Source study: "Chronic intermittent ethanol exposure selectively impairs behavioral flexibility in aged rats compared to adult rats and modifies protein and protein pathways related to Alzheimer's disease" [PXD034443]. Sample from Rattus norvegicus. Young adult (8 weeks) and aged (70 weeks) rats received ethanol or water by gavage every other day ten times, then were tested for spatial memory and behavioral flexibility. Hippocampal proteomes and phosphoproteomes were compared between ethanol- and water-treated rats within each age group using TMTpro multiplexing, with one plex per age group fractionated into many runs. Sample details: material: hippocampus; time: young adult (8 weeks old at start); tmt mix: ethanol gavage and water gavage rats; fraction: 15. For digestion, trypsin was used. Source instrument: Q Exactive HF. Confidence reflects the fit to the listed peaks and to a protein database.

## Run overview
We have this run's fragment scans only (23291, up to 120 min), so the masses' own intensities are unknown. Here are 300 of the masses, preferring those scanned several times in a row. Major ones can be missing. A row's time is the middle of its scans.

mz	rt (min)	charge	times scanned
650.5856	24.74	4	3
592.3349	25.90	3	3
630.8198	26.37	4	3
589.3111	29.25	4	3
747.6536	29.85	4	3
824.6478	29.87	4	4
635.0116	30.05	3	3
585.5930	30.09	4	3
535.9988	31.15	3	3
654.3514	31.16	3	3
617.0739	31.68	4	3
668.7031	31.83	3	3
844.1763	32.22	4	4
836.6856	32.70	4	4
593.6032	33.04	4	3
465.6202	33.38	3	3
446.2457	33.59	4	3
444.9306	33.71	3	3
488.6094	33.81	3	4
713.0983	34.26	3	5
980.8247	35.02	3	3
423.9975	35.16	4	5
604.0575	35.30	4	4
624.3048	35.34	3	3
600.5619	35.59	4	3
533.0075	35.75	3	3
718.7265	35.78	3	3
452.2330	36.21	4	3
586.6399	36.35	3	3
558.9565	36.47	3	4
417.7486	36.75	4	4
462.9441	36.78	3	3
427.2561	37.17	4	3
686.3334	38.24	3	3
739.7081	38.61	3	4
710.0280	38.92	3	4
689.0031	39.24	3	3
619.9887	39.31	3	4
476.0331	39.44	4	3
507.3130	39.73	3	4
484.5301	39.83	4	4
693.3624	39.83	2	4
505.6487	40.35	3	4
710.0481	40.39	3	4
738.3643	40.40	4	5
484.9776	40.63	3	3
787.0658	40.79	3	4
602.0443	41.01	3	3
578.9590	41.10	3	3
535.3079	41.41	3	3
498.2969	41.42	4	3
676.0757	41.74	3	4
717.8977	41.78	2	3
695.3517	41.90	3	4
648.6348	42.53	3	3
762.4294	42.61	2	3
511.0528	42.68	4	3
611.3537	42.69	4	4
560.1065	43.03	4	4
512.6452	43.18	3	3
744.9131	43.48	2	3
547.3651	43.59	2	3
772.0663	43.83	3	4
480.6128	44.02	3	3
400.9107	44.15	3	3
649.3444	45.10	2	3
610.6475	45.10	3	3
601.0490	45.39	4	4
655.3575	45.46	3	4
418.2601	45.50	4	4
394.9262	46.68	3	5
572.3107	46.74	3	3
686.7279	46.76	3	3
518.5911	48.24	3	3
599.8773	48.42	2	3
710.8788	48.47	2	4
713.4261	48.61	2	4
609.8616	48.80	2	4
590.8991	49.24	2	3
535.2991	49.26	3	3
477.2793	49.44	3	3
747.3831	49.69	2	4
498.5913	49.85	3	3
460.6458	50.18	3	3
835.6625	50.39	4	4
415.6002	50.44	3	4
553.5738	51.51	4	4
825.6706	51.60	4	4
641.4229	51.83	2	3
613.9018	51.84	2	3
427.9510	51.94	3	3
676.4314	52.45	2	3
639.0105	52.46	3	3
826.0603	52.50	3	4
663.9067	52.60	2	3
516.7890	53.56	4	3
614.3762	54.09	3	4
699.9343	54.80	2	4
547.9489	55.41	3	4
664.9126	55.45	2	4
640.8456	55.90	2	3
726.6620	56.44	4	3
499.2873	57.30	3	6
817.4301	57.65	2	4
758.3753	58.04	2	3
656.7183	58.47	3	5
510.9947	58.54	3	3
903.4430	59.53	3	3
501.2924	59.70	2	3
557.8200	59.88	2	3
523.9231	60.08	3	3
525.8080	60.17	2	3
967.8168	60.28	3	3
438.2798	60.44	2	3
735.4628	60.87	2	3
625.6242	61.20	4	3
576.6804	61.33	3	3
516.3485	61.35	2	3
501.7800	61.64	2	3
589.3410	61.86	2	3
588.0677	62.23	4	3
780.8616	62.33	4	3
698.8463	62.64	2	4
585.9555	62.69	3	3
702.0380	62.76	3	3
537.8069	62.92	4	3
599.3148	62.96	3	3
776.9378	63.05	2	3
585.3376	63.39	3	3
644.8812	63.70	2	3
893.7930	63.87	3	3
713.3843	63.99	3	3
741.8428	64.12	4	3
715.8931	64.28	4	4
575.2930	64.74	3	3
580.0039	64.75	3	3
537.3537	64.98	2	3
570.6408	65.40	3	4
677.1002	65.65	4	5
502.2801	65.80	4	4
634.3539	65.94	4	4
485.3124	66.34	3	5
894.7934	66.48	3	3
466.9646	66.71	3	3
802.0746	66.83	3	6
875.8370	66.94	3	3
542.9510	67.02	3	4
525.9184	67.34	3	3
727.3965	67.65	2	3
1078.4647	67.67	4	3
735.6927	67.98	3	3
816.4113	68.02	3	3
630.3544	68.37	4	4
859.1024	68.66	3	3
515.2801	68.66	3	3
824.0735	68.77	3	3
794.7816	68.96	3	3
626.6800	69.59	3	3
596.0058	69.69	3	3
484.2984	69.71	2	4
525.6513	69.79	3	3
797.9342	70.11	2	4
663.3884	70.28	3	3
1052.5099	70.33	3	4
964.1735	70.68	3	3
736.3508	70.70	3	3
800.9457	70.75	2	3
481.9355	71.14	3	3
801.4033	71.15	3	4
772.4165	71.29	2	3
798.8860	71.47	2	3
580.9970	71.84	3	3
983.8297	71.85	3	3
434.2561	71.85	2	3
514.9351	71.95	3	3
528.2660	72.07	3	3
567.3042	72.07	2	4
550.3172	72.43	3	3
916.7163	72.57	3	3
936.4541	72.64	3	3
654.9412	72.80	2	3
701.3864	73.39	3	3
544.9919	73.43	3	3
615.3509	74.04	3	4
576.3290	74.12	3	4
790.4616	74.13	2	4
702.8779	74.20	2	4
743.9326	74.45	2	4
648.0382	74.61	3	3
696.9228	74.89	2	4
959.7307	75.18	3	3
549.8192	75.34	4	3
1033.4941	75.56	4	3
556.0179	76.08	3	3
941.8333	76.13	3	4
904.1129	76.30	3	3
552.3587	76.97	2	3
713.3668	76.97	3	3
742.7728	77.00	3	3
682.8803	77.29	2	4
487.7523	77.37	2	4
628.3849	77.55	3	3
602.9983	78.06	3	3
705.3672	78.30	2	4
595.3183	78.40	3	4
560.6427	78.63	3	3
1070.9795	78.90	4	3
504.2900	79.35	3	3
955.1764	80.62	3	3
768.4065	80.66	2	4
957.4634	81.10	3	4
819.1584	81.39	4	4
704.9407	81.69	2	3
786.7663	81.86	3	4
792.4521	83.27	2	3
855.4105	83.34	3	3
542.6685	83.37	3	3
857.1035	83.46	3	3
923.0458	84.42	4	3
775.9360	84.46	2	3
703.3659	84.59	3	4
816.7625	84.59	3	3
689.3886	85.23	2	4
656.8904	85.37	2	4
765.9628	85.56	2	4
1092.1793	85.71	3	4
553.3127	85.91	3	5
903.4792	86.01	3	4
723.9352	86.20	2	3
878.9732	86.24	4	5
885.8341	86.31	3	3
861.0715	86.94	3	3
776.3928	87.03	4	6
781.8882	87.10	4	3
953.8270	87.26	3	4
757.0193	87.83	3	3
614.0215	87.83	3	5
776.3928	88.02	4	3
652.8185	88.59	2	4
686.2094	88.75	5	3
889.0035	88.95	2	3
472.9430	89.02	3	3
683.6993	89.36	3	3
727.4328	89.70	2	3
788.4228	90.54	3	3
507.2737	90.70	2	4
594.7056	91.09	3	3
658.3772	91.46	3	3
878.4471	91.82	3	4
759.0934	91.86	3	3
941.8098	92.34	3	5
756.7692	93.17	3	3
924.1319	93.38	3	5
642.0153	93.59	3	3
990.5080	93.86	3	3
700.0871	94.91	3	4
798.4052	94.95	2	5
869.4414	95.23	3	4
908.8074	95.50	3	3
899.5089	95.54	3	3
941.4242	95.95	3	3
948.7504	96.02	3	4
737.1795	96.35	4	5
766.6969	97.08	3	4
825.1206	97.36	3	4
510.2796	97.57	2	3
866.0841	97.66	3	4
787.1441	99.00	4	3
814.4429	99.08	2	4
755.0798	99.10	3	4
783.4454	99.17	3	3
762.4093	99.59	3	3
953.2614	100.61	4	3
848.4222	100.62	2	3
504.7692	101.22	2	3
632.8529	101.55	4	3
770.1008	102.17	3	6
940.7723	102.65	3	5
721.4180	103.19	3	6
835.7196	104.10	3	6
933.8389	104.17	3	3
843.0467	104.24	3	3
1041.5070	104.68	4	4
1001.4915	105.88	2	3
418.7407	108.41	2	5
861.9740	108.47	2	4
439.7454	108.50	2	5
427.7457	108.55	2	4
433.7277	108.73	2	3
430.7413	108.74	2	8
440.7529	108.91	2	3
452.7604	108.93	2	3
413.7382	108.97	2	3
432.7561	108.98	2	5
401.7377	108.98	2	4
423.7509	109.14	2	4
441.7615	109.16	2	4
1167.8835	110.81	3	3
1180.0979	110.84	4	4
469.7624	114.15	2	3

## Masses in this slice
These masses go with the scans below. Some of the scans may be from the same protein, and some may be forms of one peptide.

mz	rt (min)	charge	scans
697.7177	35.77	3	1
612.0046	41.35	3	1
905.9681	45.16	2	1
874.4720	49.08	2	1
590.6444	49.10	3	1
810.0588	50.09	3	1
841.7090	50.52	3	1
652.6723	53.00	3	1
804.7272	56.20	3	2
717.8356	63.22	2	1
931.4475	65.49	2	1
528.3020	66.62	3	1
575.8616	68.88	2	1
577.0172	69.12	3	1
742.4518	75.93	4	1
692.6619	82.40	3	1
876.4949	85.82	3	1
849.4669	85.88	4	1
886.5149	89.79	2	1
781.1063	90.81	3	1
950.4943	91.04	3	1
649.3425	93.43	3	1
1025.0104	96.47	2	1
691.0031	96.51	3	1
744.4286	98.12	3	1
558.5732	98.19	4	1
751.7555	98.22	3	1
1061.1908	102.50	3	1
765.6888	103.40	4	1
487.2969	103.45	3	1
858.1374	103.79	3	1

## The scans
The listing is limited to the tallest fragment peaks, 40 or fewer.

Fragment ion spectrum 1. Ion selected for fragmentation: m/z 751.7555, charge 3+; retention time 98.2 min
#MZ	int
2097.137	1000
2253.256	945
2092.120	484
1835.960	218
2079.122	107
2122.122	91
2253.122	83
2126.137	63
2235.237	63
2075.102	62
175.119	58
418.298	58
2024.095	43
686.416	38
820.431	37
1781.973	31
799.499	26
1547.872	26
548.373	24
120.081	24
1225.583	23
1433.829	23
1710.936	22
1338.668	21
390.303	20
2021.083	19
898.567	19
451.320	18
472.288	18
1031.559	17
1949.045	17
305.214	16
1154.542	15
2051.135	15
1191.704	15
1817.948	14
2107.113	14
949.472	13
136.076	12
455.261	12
Peak assignments: none
Match: unassigned

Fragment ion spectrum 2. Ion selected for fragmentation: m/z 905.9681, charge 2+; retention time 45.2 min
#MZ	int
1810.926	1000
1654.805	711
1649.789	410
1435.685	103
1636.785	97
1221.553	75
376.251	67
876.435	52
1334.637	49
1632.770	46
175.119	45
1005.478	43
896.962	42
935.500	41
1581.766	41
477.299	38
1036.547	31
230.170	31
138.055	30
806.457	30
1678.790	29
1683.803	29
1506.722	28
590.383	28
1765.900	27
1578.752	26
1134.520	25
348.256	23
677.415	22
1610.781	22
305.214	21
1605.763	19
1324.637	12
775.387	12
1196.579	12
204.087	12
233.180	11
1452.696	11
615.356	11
Peak assignments:
175.119 y1
615.356 y5
775.387 y6
876.435 y7
1005.478 y8
1134.520 y9
1221.553 y10
1334.637 y11
1435.685 y12
376.251 b1
477.299 b2
590.383 b3
677.415 b4
806.457 b5
935.500 b6
1036.547 b7
1196.579 b8
1324.637 b9
1452.696 b10
348.256 a1
896.962 precursor-H2O(2+)
1810.926 precursor
305.214 whole tag
Match: (tmtpro)-ATLSEETC(cam)QQLAR
Confidence in the match: almost certain, 99%
Runners-up: none

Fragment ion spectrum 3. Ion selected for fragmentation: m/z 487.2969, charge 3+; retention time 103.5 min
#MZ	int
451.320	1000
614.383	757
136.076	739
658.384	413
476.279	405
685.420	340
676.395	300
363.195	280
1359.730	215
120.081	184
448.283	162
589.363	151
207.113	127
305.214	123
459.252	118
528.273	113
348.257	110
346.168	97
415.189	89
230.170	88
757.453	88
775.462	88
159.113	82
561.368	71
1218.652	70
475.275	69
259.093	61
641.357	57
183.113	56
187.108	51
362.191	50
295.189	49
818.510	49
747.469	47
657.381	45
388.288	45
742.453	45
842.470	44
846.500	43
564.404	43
Peak assignments:
451.320 y1
685.420 y3
589.363 b3
676.395 b4
775.462 b5
658.384 b4-H2O
757.453 b5-H2O
348.257 a1
561.368 a3
747.469 a5
120.081 immonium F
305.214 whole tag
Match: (tmtpro)-ANVSVSFK(tmtpro)
Confidence in the match: more likely than not, 70%
Runners-up: another sequence or form - less likely, 30%

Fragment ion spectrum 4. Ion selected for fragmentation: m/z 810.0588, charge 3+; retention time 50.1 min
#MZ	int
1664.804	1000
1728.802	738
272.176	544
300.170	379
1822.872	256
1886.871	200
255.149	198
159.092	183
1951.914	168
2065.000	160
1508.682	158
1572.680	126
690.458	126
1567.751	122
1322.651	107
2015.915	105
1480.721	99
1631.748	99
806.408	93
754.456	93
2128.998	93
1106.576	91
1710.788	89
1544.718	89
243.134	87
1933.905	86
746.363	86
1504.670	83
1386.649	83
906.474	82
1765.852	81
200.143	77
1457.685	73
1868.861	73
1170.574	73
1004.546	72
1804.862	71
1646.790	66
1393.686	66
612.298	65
Peak assignments:
754.456 y3
1170.574 y7
1386.649 y9
1457.685 y10
1544.718 y11
1631.748 y12
1728.802 y13
1886.871 y15
2015.915 y16
2128.998 y17
300.170 b2
690.458 y3-CH4SO
1106.576 y7-CH4SO
1322.651 y9-CH4SO
1393.686 y10-CH4SO
1480.721 y11-CH4SO
1567.751 y12-CH4SO
1664.804 y13-CH4SO
1710.788 y13-H2O
1765.852 y14-CH4SO
1822.872 y15-CH4SO
1868.861 y15-H2O
1951.914 y16-CH4SO
2065.000 y17-CH4SO
272.176 a2
243.134 internal-LE
159.092 immonium W
Match: WLLEGTPSSASEGDEDM(ox)RK(tmtpro)
Confidence in the match: almost certain, 99%
Runners-up: none

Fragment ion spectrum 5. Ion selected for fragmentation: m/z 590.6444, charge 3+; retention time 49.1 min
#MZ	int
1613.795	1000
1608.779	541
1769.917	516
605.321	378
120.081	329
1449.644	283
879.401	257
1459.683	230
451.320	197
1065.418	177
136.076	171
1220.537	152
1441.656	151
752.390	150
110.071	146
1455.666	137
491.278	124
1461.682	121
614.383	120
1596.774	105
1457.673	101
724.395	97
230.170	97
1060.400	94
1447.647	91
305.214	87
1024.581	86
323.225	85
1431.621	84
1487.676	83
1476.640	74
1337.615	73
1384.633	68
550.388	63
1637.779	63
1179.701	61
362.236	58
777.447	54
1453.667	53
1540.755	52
Peak assignments:
451.320 y1
550.388 y2
362.236 b1
491.278 b2
605.321 b3
752.390 b4
1220.537 b8
724.395 a4
1769.917 precursor
120.081 immonium F
305.214 whole tag
Match: (tmtpro)-GENFTETDVK(tmtpro) and a sodium ion in place of a proton (+21.982 Da), position not fixed by the fragments
Confidence in the match: highly likely, 90%
Runners-up: none

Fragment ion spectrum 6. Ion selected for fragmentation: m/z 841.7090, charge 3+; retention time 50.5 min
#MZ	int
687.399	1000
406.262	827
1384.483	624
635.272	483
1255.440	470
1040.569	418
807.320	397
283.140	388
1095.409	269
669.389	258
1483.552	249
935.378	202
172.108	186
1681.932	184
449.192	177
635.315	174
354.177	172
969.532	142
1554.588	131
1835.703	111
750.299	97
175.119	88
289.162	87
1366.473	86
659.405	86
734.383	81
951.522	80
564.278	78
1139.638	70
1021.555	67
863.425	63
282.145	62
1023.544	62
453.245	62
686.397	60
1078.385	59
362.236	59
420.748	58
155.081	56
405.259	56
Peak assignments:
175.119 y1
289.162 y2
449.192 y3
635.272 y4
750.299 y5
807.320 y6
935.378 y7
1095.409 y8
1255.440 y9
1384.483 y10
1483.552 y11
1554.588 y12
406.262 b1
687.399 b4
969.532 b7
1040.569 b8
1139.638 b9
1078.385 y8-NH3
1366.473 y10-H2O
669.389 b4-H2O
951.522 b7-H2O
1023.544 b8-NH3
659.405 a4
155.081 internal-PG
282.145 internal-PPS
283.140 internal-PGQ
354.177 internal-PGQA
453.245 internal-PGQAV
564.278 internal-PPSPGQ
Match: (tmtpro)-TPPSPGQAVEC(cam)C(cam)QGDWC(cam)NR
Confidence in the match: almost certain, 99%
Runners-up: none

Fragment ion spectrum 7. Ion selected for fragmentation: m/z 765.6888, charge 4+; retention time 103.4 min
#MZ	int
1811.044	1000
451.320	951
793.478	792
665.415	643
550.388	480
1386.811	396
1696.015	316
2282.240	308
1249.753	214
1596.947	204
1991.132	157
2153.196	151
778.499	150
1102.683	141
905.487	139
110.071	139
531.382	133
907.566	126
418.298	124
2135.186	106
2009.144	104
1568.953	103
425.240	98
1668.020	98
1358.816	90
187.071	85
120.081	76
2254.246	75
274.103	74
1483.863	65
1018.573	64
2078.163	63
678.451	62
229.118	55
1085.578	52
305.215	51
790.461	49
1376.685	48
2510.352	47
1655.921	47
Peak assignments:
451.320 y1
550.388 y2
665.415 y3
778.499 y4
418.298 b1
531.382 b2
678.451 b3
793.478 b4
1102.683 b7
1249.753 b8
1386.811 b9
1483.863 b10
1596.947 b11
1696.015 b12
1811.044 b13
2009.144 b15
2153.196 b17
2282.240 b18
2510.352 b20
1655.921 y13-H2O
1991.132 b15-H2O
2078.163 b16-H2O
2135.186 b17-H2O
1358.816 a9
1568.953 a11
1668.020 a12
2254.246 a18
187.071 internal-GE
229.118 internal-DI
274.103 internal-SGE
425.240 internal-DIPV
110.071 immonium H
120.081 immonium F
305.215 whole tag
Match: (tmtpro)-LLFDIPVFHPLVDPTSGELDVK(tmtpro)
Confidence in the match: almost certain, 99%
Runners-up: none

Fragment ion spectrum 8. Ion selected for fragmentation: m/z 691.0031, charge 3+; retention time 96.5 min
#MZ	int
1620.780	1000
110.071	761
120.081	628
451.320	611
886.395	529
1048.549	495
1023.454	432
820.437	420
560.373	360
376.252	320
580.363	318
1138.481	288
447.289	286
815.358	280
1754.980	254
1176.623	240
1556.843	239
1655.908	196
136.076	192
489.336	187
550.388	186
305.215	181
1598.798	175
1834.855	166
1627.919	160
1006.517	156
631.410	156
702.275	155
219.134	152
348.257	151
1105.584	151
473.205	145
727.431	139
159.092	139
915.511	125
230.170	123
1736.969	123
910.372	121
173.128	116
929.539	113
Peak assignments:
219.134 y2
702.275 y6
815.358 y7
886.395 y8
1023.454 y9
1138.481 y10
376.252 b1
489.336 b2
820.437 b5
1048.549 b7
1620.780 b12
915.511 b6-H2O
1834.855 b14-H2O
348.257 a1
110.071 immonium H
305.215 whole tag
Match: (tmtpro)-AISDELDHALNDMTSI with a sodium ion in place of a proton (+21.982 Da); the site is not settled
Confidence in the match: highly likely, 90%
Runners-up: none

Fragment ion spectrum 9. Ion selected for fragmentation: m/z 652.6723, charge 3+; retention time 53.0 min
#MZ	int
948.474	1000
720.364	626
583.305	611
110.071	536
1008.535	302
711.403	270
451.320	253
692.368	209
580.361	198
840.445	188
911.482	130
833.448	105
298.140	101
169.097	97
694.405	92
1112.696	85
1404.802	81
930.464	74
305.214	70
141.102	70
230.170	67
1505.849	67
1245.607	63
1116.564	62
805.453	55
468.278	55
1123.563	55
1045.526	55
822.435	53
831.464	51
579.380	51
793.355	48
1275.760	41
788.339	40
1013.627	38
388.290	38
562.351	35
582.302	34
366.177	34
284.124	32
Peak assignments:
451.320 y1
580.361 y2
711.403 y3
840.445 y4
911.482 y5
1008.535 y6
1123.563 y7
468.278 b1
583.305 b2
720.364 b3
833.448 b4
948.474 b5
1045.526 b6
1116.564 b7
1245.607 b8
562.351 y2-H2O
822.435 y4-H2O
930.464 b5-H2O
692.368 a3
805.453 a4
141.102 internal-PA-CO
169.097 internal-PA
284.124 internal-DPA
298.140 internal-PAE
366.177 internal-DHL
110.071 immonium H
305.214 whole tag
Match: (tmtpro)-YDHLDPAEMEK(tmtpro)
Confidence in the match: almost certain, 99%
Runners-up: none

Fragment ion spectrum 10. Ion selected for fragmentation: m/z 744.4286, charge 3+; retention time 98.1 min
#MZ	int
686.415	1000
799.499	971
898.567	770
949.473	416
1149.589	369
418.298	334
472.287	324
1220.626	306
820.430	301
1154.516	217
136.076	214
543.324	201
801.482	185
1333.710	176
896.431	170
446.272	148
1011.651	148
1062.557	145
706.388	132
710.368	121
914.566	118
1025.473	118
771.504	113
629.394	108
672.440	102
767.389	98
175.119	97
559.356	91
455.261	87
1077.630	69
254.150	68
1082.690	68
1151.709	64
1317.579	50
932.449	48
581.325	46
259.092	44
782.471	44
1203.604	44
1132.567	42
Peak assignments:
175.119 y1
472.287 y4
543.324 y5
706.388 y6
820.430 y7
949.473 y8
1062.557 y9
1149.589 y10
1220.626 y11
1333.710 y12
418.298 b1
629.394 b3
686.415 b4
799.499 b5
898.567 b6
1011.651 b7
1082.690 b8
455.261 y4-NH3
932.449 y8-NH3
1132.567 y10-NH3
1203.604 y11-NH3
782.471 b5-NH3
1151.709 b9-H2O
771.504 a5
136.076 immonium Y
Match: (tmtpro)-LPNGLVIASLENYAPLSR
Confidence in the match: almost certain, 99%
Runners-up: none
Further peaks fit a co-eluting peptide: (tmtpro)-EFEGEEEYLEILGITR/3 at m/z 744.39, with y4 446.272, y5 559.356, b2 581.325, y6 672.440, b3 710.368, b4 767.389, y7 801.482, b5 896.431, y8 914.566, b6 1025.473, y9 1077.630, b7 1154.516, b8 1317.579

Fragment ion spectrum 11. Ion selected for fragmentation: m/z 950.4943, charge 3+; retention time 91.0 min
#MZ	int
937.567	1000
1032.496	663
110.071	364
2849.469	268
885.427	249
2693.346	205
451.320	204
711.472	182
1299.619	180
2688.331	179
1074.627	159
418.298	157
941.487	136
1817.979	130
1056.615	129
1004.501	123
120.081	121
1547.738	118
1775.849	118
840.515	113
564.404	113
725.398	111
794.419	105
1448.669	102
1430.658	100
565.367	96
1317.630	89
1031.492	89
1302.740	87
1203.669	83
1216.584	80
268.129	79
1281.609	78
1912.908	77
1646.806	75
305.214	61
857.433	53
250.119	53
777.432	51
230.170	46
Peak assignments:
451.320 y1
564.404 y2
711.472 y3
840.515 y4
937.567 y5
1074.627 y6
1203.669 y7
1302.740 y8
1817.979 y13
418.298 b1
565.367 b2
725.398 b3
885.427 b4
1032.496 b5
1216.584 b7
1317.630 b8
1448.669 b9
1547.738 b10
1646.806 b11
1775.849 b12
1912.908 b13
1056.615 y6-H2O
1299.619 b8-H2O
1430.658 b9-H2O
857.433 a4
1004.501 a5
2849.469 precursor
110.071 immonium H
120.081 immonium F
305.214 whole tag
Match: (tmtpro)-LFC(cam)C(cam)FPSTMVVEHPEFLK(tmtpro)
Confidence in the match: almost certain, 99%
Runners-up: none

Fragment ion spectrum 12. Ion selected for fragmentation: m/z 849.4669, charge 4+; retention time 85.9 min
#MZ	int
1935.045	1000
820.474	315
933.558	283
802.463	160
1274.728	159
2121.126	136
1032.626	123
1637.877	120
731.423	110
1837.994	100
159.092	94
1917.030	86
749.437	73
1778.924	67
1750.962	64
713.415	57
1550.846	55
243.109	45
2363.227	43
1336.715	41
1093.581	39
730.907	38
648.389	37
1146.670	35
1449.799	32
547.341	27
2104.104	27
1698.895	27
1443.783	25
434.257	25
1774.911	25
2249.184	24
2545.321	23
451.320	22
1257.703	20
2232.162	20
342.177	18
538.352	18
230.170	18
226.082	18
Peak assignments:
451.320 y1
538.352 y2
1093.581 y8
1336.715 y10
1449.799 y11
1550.846 y12
1637.877 y13
1750.962 y14
1837.994 y15
1935.045 y16
2121.126 y17
2249.184 y18
2363.227 y19
434.257 b1
547.341 b2
648.389 b3
749.437 b4
820.474 b5
933.558 b6
1032.626 b7
1146.670 b8
1274.728 b9
1917.030 y16-H2O
2104.104 y17-NH3
2232.162 y18-NH3
731.423 b4-H2O
802.463 b5-H2O
1257.703 b9-NH3
1443.783 b10-NH3
243.109 internal-NQ
342.177 internal-VNQ
159.092 immonium W
Match: (tmtpro)-ELTTALVNQWPSLSTLSRPEGASNSK(tmtpro)
Confidence in the match: almost certain, 99%
Runners-up: none

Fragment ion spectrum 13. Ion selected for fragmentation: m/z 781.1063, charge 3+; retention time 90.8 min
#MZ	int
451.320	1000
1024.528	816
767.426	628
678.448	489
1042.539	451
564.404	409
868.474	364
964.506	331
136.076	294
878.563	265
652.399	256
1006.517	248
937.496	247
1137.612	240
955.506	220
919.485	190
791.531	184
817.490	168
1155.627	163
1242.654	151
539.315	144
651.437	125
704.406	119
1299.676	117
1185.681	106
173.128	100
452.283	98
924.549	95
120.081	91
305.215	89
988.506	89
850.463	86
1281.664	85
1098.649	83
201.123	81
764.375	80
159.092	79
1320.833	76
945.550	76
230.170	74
Peak assignments:
451.320 y1
564.404 y2
678.448 y3
791.531 y4
878.563 y5
1098.649 y7
1185.681 y8
452.283 b1
539.315 b2
652.399 b3
767.426 b4
868.474 b5
955.506 b6
1042.539 b7
1155.627 b8
1242.654 b9
1299.676 b10
850.463 b5-H2O
937.496 b6-H2O
1024.528 b7-H2O
1137.612 b8-H2O
1281.664 b10-H2O
173.128 internal-SI-CO
201.123 internal-SI
120.081 immonium F
136.076 immonium Y
305.215 whole tag
Match: (tmtpro)-FSIDTSSISGYSLNIK(tmtpro) via the M+1 peak
Confidence in the match: highly likely, 90%
Runners-up: none

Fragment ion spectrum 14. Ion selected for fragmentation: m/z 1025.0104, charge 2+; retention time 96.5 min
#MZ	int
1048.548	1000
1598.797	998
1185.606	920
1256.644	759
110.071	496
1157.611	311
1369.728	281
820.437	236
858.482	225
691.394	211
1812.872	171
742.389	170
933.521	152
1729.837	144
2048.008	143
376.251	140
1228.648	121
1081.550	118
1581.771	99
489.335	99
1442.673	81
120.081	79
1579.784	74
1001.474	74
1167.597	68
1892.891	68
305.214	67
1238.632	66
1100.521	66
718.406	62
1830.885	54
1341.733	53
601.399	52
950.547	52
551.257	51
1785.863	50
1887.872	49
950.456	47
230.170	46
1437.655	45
Against scan 8, the neutral mass is about 21.98 Da lighter. Shared peaks include that scan's b1, b2, b5 and b7. Moved by the same mass: that scan's b12 to 1598.797, y9 to 1001.474.
Peak assignments:
1001.474 y9
376.251 b1
489.335 b2
691.394 b4
820.437 b5
933.521 b6
1048.548 b7
1185.606 b8
1256.644 b9
1369.728 b10
742.389 b11(2+)
1598.797 b12
1729.837 b13
1830.885 b14
1167.597 b8-H2O
1238.632 b9-H2O
1581.771 b12-NH3
1812.872 b14-H2O
950.456 b15-H2O(2+)
1157.611 a8
1228.648 a9
1341.733 a10
110.071 immonium H
305.214 whole tag
Match: (tmtpro)-AISDELDHALNDMTSI
Confidence in the match: almost certain, 99%
Runners-up: none

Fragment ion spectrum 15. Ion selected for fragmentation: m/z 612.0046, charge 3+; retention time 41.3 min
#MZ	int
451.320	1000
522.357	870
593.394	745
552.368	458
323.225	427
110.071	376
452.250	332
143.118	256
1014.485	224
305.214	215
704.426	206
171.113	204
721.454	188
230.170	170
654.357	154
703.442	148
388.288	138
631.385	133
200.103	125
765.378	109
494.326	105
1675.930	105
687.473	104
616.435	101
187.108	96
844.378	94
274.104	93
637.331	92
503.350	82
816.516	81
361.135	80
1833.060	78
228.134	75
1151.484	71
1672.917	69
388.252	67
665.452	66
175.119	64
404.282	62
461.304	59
Peak assignments:
451.320 y1
522.357 y2
593.394 y3
721.454 y4
171.113 b2
654.357 b7
1014.485 b11
703.442 y4-H2O
704.426 y4-NH3
637.331 b7-NH3
143.118 a2
200.103 internal-AQ
228.134 internal-NL
274.104 internal-SAD
361.135 internal-SSAD
305.214 whole tag
Match: AVAQGNLSSADVQAAK(tmtpro)
Confidence in the match: highly likely, 90%
Runners-up: none

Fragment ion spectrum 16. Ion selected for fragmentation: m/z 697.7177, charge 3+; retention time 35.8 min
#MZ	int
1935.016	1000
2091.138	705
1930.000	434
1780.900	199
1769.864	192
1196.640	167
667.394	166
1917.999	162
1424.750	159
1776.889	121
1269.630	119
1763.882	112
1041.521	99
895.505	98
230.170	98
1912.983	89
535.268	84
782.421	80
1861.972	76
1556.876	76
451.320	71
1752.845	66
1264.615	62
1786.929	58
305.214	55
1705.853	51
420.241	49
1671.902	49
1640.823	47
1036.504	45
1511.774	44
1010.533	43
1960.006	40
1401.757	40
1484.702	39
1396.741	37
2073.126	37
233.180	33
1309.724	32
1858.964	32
Peak assignments:
451.320 y1
667.394 y3
782.421 y4
895.505 y5
1010.533 y6
1556.876 y8
1671.902 y9
420.241 b1
535.268 b2
1196.640 b5
1309.724 b6
1424.750 b7
1511.774 b8
1640.823 b9
2091.138 precursor
305.214 whole tag
Match: (tmtpro)-DDNK(tmtpro)DIDSEK(tmtpro)
Confidence in the match: almost certain, 99%
Runners-up: none

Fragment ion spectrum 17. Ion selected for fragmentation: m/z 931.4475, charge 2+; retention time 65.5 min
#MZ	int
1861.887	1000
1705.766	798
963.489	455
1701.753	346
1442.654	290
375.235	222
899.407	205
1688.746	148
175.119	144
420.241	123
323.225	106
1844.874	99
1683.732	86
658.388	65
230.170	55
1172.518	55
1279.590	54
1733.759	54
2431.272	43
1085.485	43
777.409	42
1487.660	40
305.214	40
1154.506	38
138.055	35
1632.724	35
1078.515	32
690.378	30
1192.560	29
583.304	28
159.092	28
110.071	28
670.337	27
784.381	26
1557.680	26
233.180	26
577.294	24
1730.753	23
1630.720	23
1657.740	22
Peak assignments:
175.119 y1
375.235 y3
577.294 y5
690.378 y6
777.409 y7
963.489 y8
1078.515 y9
1192.560 y10
1279.590 y11
1442.654 y12
420.241 b1
583.304 b2
670.337 b3
784.381 b4
899.407 b5
1085.485 b6
1172.518 b7
1487.660 b10
1154.506 b7-H2O
1861.887 precursor
159.092 immonium W
305.214 whole tag
Match: (tmtpro)-DYSNDWSLSDTVR
Confidence in the match: almost certain, 99%
Runners-up: none

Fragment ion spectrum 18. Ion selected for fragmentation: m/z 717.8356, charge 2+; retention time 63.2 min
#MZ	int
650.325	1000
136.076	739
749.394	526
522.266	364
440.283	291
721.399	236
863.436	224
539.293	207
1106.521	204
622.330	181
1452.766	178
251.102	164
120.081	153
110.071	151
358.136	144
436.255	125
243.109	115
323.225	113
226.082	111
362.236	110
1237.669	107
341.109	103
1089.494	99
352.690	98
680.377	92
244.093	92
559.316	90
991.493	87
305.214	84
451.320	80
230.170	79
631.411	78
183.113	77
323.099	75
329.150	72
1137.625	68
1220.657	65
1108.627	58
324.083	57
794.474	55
Peak assignments:
329.150 y2
362.236 b1
522.266 b2
650.325 b3
749.394 b4
863.436 b5
991.493 b6
1106.521 b7
1089.494 b7-NH3
622.330 a3
721.399 a4
243.109 internal-NQ
244.093 internal-QD
358.136 internal-NQD
120.081 immonium F
136.076 immonium Y
305.214 whole tag
Match: (tmtpro)-GC(cam)QVNQDYF
Confidence in the match: almost certain, 99%
Runners-up: none

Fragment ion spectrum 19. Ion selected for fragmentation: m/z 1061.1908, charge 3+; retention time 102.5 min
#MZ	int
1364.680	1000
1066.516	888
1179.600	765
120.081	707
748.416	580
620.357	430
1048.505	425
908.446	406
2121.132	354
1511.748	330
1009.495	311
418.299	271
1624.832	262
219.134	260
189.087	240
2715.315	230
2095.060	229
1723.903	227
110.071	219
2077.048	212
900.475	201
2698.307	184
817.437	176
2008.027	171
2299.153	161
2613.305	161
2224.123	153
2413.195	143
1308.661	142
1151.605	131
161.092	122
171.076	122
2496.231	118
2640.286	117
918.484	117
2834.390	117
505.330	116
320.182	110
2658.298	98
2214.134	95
Peak assignments:
219.134 y2
320.182 y3
418.299 b1
505.330 b2
620.357 b3
748.416 b4
908.446 b5
1009.495 b6
1066.516 b7
1179.600 b8
1364.680 b10
1511.748 b11
1624.832 b12
1723.903 b13
2008.027 b15
2095.060 b16
2299.153 b18
2413.195 b20
2658.298 b23
2715.315 b24
1048.505 b7-H2O
2077.048 b16-H2O
2224.123 b17-H2O
2496.231 b21-H2O
2640.286 b23-H2O
2698.307 b24-NH3
1151.605 a8
161.092 internal-TS-CO
171.076 internal-TS-H2O
189.087 internal-TS
110.071 immonium H
120.081 immonium F
Match: (tmtpro)-LSDQC(cam)TGLQGFLVFHSFGGGTGSGFTSL
Confidence in the match: almost certain, 99%
Runners-up: none

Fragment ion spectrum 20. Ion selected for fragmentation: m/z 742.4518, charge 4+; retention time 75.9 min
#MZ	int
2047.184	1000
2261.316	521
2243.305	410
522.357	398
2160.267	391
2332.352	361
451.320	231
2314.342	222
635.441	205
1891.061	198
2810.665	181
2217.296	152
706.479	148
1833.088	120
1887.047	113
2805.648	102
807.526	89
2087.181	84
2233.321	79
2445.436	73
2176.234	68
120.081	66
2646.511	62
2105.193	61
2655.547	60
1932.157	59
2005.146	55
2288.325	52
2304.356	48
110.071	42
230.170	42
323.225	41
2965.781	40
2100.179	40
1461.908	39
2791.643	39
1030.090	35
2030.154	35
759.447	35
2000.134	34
Peak assignments:
451.320 y1
522.357 y2
635.441 y3
706.479 y4
807.526 y5
1833.088 b11
1932.157 b12
2047.184 b13
2160.267 b14
2261.316 b15
2332.352 b16
2445.436 b17
1461.908 b7-NH3
2030.154 b13-NH3
2243.305 b15-H2O
2314.342 b16-H2O
2233.321 a15
2304.356 a16
120.081 immonium F
Match: (tmtpro)-EVFRPLK(tmtpro)PAGEVDLTALAK(tmtpro)
Confidence in the match: highly likely, 90%
Runners-up: none

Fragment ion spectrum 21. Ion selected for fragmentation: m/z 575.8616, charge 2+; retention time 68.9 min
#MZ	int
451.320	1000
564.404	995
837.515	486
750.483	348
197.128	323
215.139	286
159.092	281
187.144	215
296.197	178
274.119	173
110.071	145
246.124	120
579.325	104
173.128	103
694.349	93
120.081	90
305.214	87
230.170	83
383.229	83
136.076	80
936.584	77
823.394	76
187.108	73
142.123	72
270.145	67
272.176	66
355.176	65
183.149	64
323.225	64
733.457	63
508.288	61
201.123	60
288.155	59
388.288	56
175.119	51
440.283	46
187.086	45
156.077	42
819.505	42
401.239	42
Peak assignments:
451.320 y1
564.404 y2
750.483 y3
837.515 y4
936.584 y5
215.139 b2
401.239 b4
733.457 y3-NH3
819.505 y4-H2O
197.128 b2-H2O
296.197 b3-H2O
383.229 b4-H2O
187.144 a2
173.128 internal-TV-CO
187.108 internal-VS
201.123 internal-TV
246.124 internal-SW-CO
270.145 internal-TVS-H2O
274.119 internal-SW
288.155 internal-TVS
159.092 immonium W
305.214 whole tag
Match: LTVSWLK(tmtpro)
Confidence in the match: almost certain, 98%
Runners-up: none

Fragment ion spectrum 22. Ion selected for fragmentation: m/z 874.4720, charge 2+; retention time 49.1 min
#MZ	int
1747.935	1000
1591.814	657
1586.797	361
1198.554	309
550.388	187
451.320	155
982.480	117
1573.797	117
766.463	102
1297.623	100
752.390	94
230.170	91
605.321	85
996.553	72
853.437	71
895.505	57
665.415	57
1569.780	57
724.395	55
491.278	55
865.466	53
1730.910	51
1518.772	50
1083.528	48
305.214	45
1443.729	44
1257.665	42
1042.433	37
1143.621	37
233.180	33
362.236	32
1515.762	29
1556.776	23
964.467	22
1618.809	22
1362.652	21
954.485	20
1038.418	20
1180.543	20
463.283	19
Compared with scan 5, the neutral mass is about 21.98 Da lighter. Shared peaks include that scan's b1, b2, b3, b4, y1 and y2. Shifted by that mass: scan 5's b8 to 1198.554.
Peak assignments:
451.320 y1
550.388 y2
665.415 y3
766.463 y4
895.505 y5
996.553 y6
1143.621 y7
1257.665 y8
362.236 b1
491.278 b2
605.321 b3
752.390 b4
853.437 b5
982.480 b6
1083.528 b7
1198.554 b8
1297.623 b9
964.467 b6-H2O
1180.543 b8-H2O
463.283 a2
724.395 a4
954.485 a6
865.466 precursor-H2O(2+)
1747.935 precursor
305.214 whole tag
Match: (tmtpro)-GENFTETDVK(tmtpro)
Confidence in the match: almost certain, 99%
Runners-up: none

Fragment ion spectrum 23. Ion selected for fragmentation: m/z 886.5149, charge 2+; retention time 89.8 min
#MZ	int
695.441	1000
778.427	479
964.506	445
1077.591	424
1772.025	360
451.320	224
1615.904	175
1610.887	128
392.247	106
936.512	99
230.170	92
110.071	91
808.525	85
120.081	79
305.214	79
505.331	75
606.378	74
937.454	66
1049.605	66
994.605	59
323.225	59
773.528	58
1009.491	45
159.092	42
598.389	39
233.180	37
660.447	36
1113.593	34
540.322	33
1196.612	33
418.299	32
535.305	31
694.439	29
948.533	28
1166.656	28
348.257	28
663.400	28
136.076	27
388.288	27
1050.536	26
Peak assignments:
451.320 y1
598.389 y2
695.441 y3
808.525 y4
994.605 y5
1166.656 y7
392.247 b1
505.331 b2
606.378 b3
663.400 b4
778.427 b5
964.506 b6
1077.591 b7
936.512 a6
1772.025 precursor
120.081 immonium F
159.092 immonium W
305.214 whole tag
Match: (tmtpro)-SLTGDWIPFK(tmtpro)
Confidence in the match: almost certain, 99%
Runners-up: none

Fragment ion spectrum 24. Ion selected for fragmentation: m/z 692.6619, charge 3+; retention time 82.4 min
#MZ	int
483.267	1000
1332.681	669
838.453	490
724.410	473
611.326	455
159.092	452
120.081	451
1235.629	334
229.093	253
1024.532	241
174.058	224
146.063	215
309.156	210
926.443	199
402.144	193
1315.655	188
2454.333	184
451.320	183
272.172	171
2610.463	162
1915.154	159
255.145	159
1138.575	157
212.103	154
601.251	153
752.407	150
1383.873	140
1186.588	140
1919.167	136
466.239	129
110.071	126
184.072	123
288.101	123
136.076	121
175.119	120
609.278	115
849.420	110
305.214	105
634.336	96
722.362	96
Peak assignments:
175.119 y1
272.172 y2
483.267 y4
611.326 y5
724.410 y6
838.453 y7
1024.532 y8
1138.575 y9
1235.629 y10
1332.681 y11
174.058 b1
288.101 b2
402.144 b3
255.145 y2-NH3
466.239 y4-NH3
1315.655 y11-NH3
146.063 a1
212.103 internal-PN
229.093 internal-NN
309.156 internal-PPN
609.278 internal-PPNWN
722.362 internal-PPNWNI
159.092 immonium W
Match: (ac)-MNNLNDPPNWNIQPNPR
Confidence in the match: almost certain, 99%
Runners-up: none

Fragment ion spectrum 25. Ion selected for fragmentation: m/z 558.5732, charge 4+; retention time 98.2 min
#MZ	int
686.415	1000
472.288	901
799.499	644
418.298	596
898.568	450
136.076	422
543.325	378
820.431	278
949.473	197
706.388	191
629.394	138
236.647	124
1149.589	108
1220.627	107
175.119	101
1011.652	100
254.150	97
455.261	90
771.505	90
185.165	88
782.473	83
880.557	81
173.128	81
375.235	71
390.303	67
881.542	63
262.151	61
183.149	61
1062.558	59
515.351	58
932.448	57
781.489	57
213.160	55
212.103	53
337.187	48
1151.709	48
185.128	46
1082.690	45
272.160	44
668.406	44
The same neutral mass as scan 10, in a different charge state and at about the same time. Recurring here: scan 10's y4, y5, y6, y7, y8, y9, y10 and y11.
Peak assignments:
175.119 y1
262.151 y2
375.235 y3
472.288 y4
236.647 y4(2+)
543.325 y5
706.388 y6
820.431 y7
949.473 y8
1062.558 y9
1149.589 y10
1220.627 y11
418.298 b1
515.351 b2
629.394 b3
686.415 b4
799.499 b5
898.568 b6
1011.652 b7
1082.690 b8
455.261 y4-NH3
932.448 y8-NH3
668.406 b4-H2O
781.489 b5-H2O
782.473 b5-NH3
880.557 b6-H2O
881.542 b6-NH3
1151.709 b9-H2O
390.303 a1
771.505 a5
185.128 internal-IA
185.165 internal-LV-CO
212.103 internal-PN
213.160 internal-LV
254.150 internal-IAS-H2O
272.160 internal-IAS
136.076 immonium Y
Match: (tmtpro)-LPNGLVIASLENYAPLSR
Confidence in the match: almost certain, 99%
Runners-up: none

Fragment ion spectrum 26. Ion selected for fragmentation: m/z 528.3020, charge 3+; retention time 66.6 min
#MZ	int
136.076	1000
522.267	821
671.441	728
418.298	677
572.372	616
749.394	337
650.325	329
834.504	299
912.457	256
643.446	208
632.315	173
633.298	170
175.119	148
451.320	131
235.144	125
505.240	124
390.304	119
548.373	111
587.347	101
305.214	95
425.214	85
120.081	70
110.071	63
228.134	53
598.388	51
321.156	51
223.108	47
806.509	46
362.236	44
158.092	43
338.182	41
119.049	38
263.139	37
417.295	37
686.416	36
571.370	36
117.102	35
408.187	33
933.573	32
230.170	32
Peak assignments:
175.119 y1
338.182 y2
425.214 y3
522.267 y4
650.325 y5
749.394 y6
912.457 y7
418.298 b1
572.372 b3
671.441 b4
834.504 b5
933.573 b6
158.092 y1-NH3
321.156 y2-NH3
408.187 y3-NH3
505.240 y4-NH3
632.315 y5-H2O
633.298 y5-NH3
390.304 a1
643.446 a4
806.509 a5
228.134 internal-VQ
235.144 internal-VY-CO
263.139 internal-VY
136.076 immonium Y
305.214 whole tag
Match: (tmtpro)-LPGVYVQPSYR
Confidence in the match: almost certain, 99%
Runners-up: none

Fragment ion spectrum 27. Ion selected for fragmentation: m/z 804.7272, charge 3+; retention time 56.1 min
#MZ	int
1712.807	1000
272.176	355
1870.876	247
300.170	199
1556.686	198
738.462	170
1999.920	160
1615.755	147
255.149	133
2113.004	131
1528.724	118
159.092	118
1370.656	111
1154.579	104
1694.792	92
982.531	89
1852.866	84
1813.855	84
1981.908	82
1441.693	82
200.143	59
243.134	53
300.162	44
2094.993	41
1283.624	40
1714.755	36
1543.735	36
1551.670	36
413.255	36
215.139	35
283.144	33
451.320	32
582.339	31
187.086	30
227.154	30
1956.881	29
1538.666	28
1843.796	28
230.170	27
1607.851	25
Compared with scan 4, this peptide measures about 15.99 Da lighter. The peaks in common include scan 4's b2. Shifted by that mass: that scan's y3 to 738.462, y7 to 1154.579, y9 to 1370.656, y10 to 1441.693, y11 to 1528.724.
Peak assignments:
451.320 y1
738.462 y3
982.531 y5
1154.579 y7
1283.624 y8
1370.656 y9
1441.693 y10
1528.724 y11
1615.755 y12
1712.807 y13
1813.855 y14
1870.876 y15
1999.920 y16
2113.004 y17
300.170 b2
413.255 b3
1694.792 y13-H2O
1852.866 y15-H2O
1981.908 y16-H2O
2094.993 y17-H2O
272.176 a2
215.139 internal-LE-CO
243.134 internal-LE
159.092 immonium W
Match: WLLEGTPSSASEGDEDMRK(tmtpro)
Confidence in the match: almost certain, 99%
Runners-up: none

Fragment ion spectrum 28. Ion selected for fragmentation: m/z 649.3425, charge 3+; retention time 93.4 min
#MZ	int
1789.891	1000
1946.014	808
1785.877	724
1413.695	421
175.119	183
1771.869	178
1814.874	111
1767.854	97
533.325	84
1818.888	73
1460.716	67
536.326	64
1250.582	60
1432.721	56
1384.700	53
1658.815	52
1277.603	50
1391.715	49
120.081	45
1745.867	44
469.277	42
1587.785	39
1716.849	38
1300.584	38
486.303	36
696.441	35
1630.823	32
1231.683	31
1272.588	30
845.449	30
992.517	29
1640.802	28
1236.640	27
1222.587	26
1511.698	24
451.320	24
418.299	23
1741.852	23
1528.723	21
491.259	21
Peak assignments:
175.119 y1
486.303 y4
696.441 y6
1231.683 y11
1391.715 y12
1528.723 y13
418.299 b1
1250.582 b8
1460.716 b10
1658.815 b12
469.277 y4-NH3
1511.698 y13-NH3
1640.802 b12-H2O
1222.587 a8
1432.721 a10
1630.823 a12
1946.014 precursor
120.081 immonium F
Match: (tmtpro)-LDC(cam)PFFGSPIPTLR with a sodium ion in place of a proton (+21.982 Da); the site is not settled
Confidence in the match: highly likely, 90%
Runners-up: none

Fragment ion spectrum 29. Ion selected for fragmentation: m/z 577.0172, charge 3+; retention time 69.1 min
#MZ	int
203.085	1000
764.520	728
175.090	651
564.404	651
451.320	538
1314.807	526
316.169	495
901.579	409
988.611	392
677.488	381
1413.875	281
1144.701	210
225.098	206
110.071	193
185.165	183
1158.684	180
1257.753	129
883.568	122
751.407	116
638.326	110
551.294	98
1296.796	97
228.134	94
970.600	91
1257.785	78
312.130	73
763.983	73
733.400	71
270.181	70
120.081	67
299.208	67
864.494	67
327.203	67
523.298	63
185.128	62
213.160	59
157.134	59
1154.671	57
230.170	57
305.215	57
Peak assignments:
451.320 y1
564.404 y2
677.488 y3
764.520 y4
901.579 y5
988.611 y6
1144.701 y8
1257.785 y9
1314.807 y10
1413.875 y11
763.983 y12(2+)
203.085 b2
316.169 b3
883.568 y5-H2O
970.600 y6-H2O
1296.796 y10-H2O
175.090 a2
157.134 internal-AL-CO
185.128 internal-AL
185.165 internal-LV-CO
213.160 internal-LV
225.098 internal-SH
228.134 internal-GLG
270.181 internal-LVG
312.130 internal-SHS
327.203 internal-VGLG
110.071 immonium H
305.215 whole tag
Match: MALVGLGVSHSILK(tmtpro)
Confidence in the match: almost certain, 99%
Runners-up: none

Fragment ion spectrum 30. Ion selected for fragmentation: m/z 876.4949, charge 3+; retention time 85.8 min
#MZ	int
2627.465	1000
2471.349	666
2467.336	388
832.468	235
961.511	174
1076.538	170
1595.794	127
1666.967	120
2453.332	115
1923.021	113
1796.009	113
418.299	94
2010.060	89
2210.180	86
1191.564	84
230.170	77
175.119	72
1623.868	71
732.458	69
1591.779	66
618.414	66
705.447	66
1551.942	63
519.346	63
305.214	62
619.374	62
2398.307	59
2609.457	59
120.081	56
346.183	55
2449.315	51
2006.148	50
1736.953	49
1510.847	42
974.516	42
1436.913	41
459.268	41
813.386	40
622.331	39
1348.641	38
Peak assignments:
175.119 y1
346.183 y3
459.268 y4
622.331 y5
832.468 y7
961.511 y8
1076.538 y9
1191.564 y10
1623.868 y11
1736.953 y12
1923.021 y13
2010.060 y14
2210.180 y16
418.299 b1
519.346 b2
618.414 b3
705.447 b4
1436.913 b7
1551.942 b8
1666.967 b9
1796.009 b10
2006.148 b12
2627.465 precursor
305.214 whole tag
Match: (tmtpro)-LTVSWLK(tmtpro)DDEPLYIGNR
Confidence in the match: almost certain, 99%
Runners-up: none

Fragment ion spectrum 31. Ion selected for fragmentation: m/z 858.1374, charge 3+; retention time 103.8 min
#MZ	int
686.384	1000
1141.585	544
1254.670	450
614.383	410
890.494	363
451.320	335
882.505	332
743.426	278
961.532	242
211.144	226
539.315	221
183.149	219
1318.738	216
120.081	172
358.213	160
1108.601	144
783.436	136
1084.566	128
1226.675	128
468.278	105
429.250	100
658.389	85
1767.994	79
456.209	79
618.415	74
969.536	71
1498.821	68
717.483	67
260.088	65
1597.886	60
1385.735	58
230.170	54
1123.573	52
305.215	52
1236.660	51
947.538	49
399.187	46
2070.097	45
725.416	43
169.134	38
Peak assignments:
451.320 y1
614.383 y2
743.426 y3
890.494 y4
961.532 y5
1108.601 y6
1318.738 y8
468.278 b1
539.315 b2
686.384 b3
783.436 b4
882.505 b5
969.536 b6
1084.566 b7
1141.585 b8
1254.670 b9
725.416 y3-H2O
1123.573 b8-H2O
1236.660 b9-H2O
658.389 a3
1226.675 a9
183.149 internal-LP-CO
211.144 internal-LP
260.088 internal-SN(deam)G
358.213 internal-PLF
399.187 internal-PVSN(deam)
429.250 internal-PLFA
456.209 internal-PVSN(deam)G
120.081 immonium F
305.215 whole tag
Match: (tmtpro)-YAFPVSN(deam)GLPLFAFEYK(tmtpro)
Confidence in the match: almost certain, 99%
Runners-up: none

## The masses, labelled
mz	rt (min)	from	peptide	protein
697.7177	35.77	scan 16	(tmtpro)-DDNK(tmtpro)DIDSEK(tmtpro)	Tcerg1
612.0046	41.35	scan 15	AVAQGNLSSADVQAAK(tmtpro)	Uqcrc2
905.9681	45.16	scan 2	(tmtpro)-ATLSEETC(cam)QQLAR	Pde4a
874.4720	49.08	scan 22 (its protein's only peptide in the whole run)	(tmtpro)-GENFTETDVK(tmtpro)	Prnp (rests on one peptide)
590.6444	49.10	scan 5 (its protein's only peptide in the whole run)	(tmtpro)-GENFTETDVK(tmtpro) + a sodium ion in place of a proton (+21.982 Da) (site open)	Prnp (rests on one peptide)
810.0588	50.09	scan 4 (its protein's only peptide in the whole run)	WLLEGTPSSASEGDEDM(ox)RK(tmtpro)	Palm (rests on one peptide)
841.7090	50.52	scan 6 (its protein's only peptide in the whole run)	(tmtpro)-TPPSPGQAVEC(cam)C(cam)QGDWC(cam)NR	Acvr1 (rests on one peptide)
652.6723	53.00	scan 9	(tmtpro)-YDHLDPAEMEK(tmtpro)	Hspa4l
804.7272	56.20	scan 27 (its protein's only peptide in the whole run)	WLLEGTPSSASEGDEDMRK(tmtpro)	Palm (rests on one peptide)
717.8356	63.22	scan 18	(tmtpro)-GC(cam)QVNQDYF	Uso1
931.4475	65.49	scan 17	(tmtpro)-DYSNDWSLSDTVR	Vipas39
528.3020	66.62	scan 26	(tmtpro)-LPGVYVQPSYR	Aktip
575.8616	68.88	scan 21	LTVSWLK(tmtpro)	Nfasc
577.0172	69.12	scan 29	MALVGLGVSHSILK(tmtpro)	Uqcrc2
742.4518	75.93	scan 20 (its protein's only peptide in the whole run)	(tmtpro)-EVFRPLK(tmtpro)PAGEVDLTALAK(tmtpro)	Map4k4 (rests on one peptide)
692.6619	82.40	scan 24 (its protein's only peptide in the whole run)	(ac)-MNNLNDPPNWNIQPNPR	Ccdc127 (rests on one peptide)
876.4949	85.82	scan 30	(tmtpro)-LTVSWLK(tmtpro)DDEPLYIGNR	Nfasc
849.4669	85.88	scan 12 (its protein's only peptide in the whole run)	(tmtpro)-ELTTALVNQWPSLSTLSRPEGASNSK(tmtpro)	Rundc3a (rests on one peptide)
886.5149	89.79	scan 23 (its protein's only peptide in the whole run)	(tmtpro)-SLTGDWIPFK(tmtpro)	Tdrd7 (rests on one peptide)
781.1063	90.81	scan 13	(tmtpro)-FSIDTSSISGYSLNIK(tmtpro) via the M+1 peak	-
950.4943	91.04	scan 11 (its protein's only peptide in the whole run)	(tmtpro)-LFC(cam)C(cam)FPSTMVVEHPEFLK(tmtpro)	Gsn (rests on one peptide)
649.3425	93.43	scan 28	(tmtpro)-LDC(cam)PFFGSPIPTLR, carrying a sodium ion in place of a proton (+21.982 Da) at an undetermined site	Nfasc
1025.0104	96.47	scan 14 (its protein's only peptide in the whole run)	(tmtpro)-AISDELDHALNDMTSI	RCG62531, isoform CRA_d (A6J6J9) (rests on one peptide)
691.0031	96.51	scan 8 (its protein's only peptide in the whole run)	(tmtpro)-AISDELDHALNDMTSI plus a sodium ion in place of a proton (+21.982 Da), site not determined	RCG62531, isoform CRA_d (A6J6J9) (rests on one peptide)
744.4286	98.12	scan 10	(tmtpro)-LPNGLVIASLENYAPLSR	Uqcrc2
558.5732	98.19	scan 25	(tmtpro)-LPNGLVIASLENYAPLSR	Uqcrc2
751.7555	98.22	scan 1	unknown	-
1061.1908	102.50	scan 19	(tmtpro)-LSDQC(cam)TGLQGFLVFHSFGGGTGSGFTSL	Tuba4a
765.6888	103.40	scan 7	(tmtpro)-LLFDIPVFHPLVDPTSGELDVK(tmtpro)	Aktip
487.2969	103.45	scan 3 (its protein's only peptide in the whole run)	(tmtpro)-ANVSVSFK(tmtpro) (uncertain)	Parp14, if the peptide is right (rests on one peptide)
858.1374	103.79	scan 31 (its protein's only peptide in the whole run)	(tmtpro)-YAFPVSN(deam)GLPLFAFEYK(tmtpro)	Mtmr2 (rests on one peptide)

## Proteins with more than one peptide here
- Scans 7 and 26: 2 peptides of AKT-interacting protein (Aktip, Q5FVH4). These scans cover residues 91-101 and 140-161 of its 292 residues.
- Scans 10, 15, 25 and 29: 3 peptides of Cytochrome b-c1 complex subunit 2, mitochondrial (Uqcrc2, P32551). These scans cover residues 42-59, 217-230 and 359-374 of its 452 residues.
- Scans 21, 28 and 30: 3 peptides of Neurofascin (Nfasc, P97685). These scans cover residues 450-463 and 553-569 of its 1240 residues.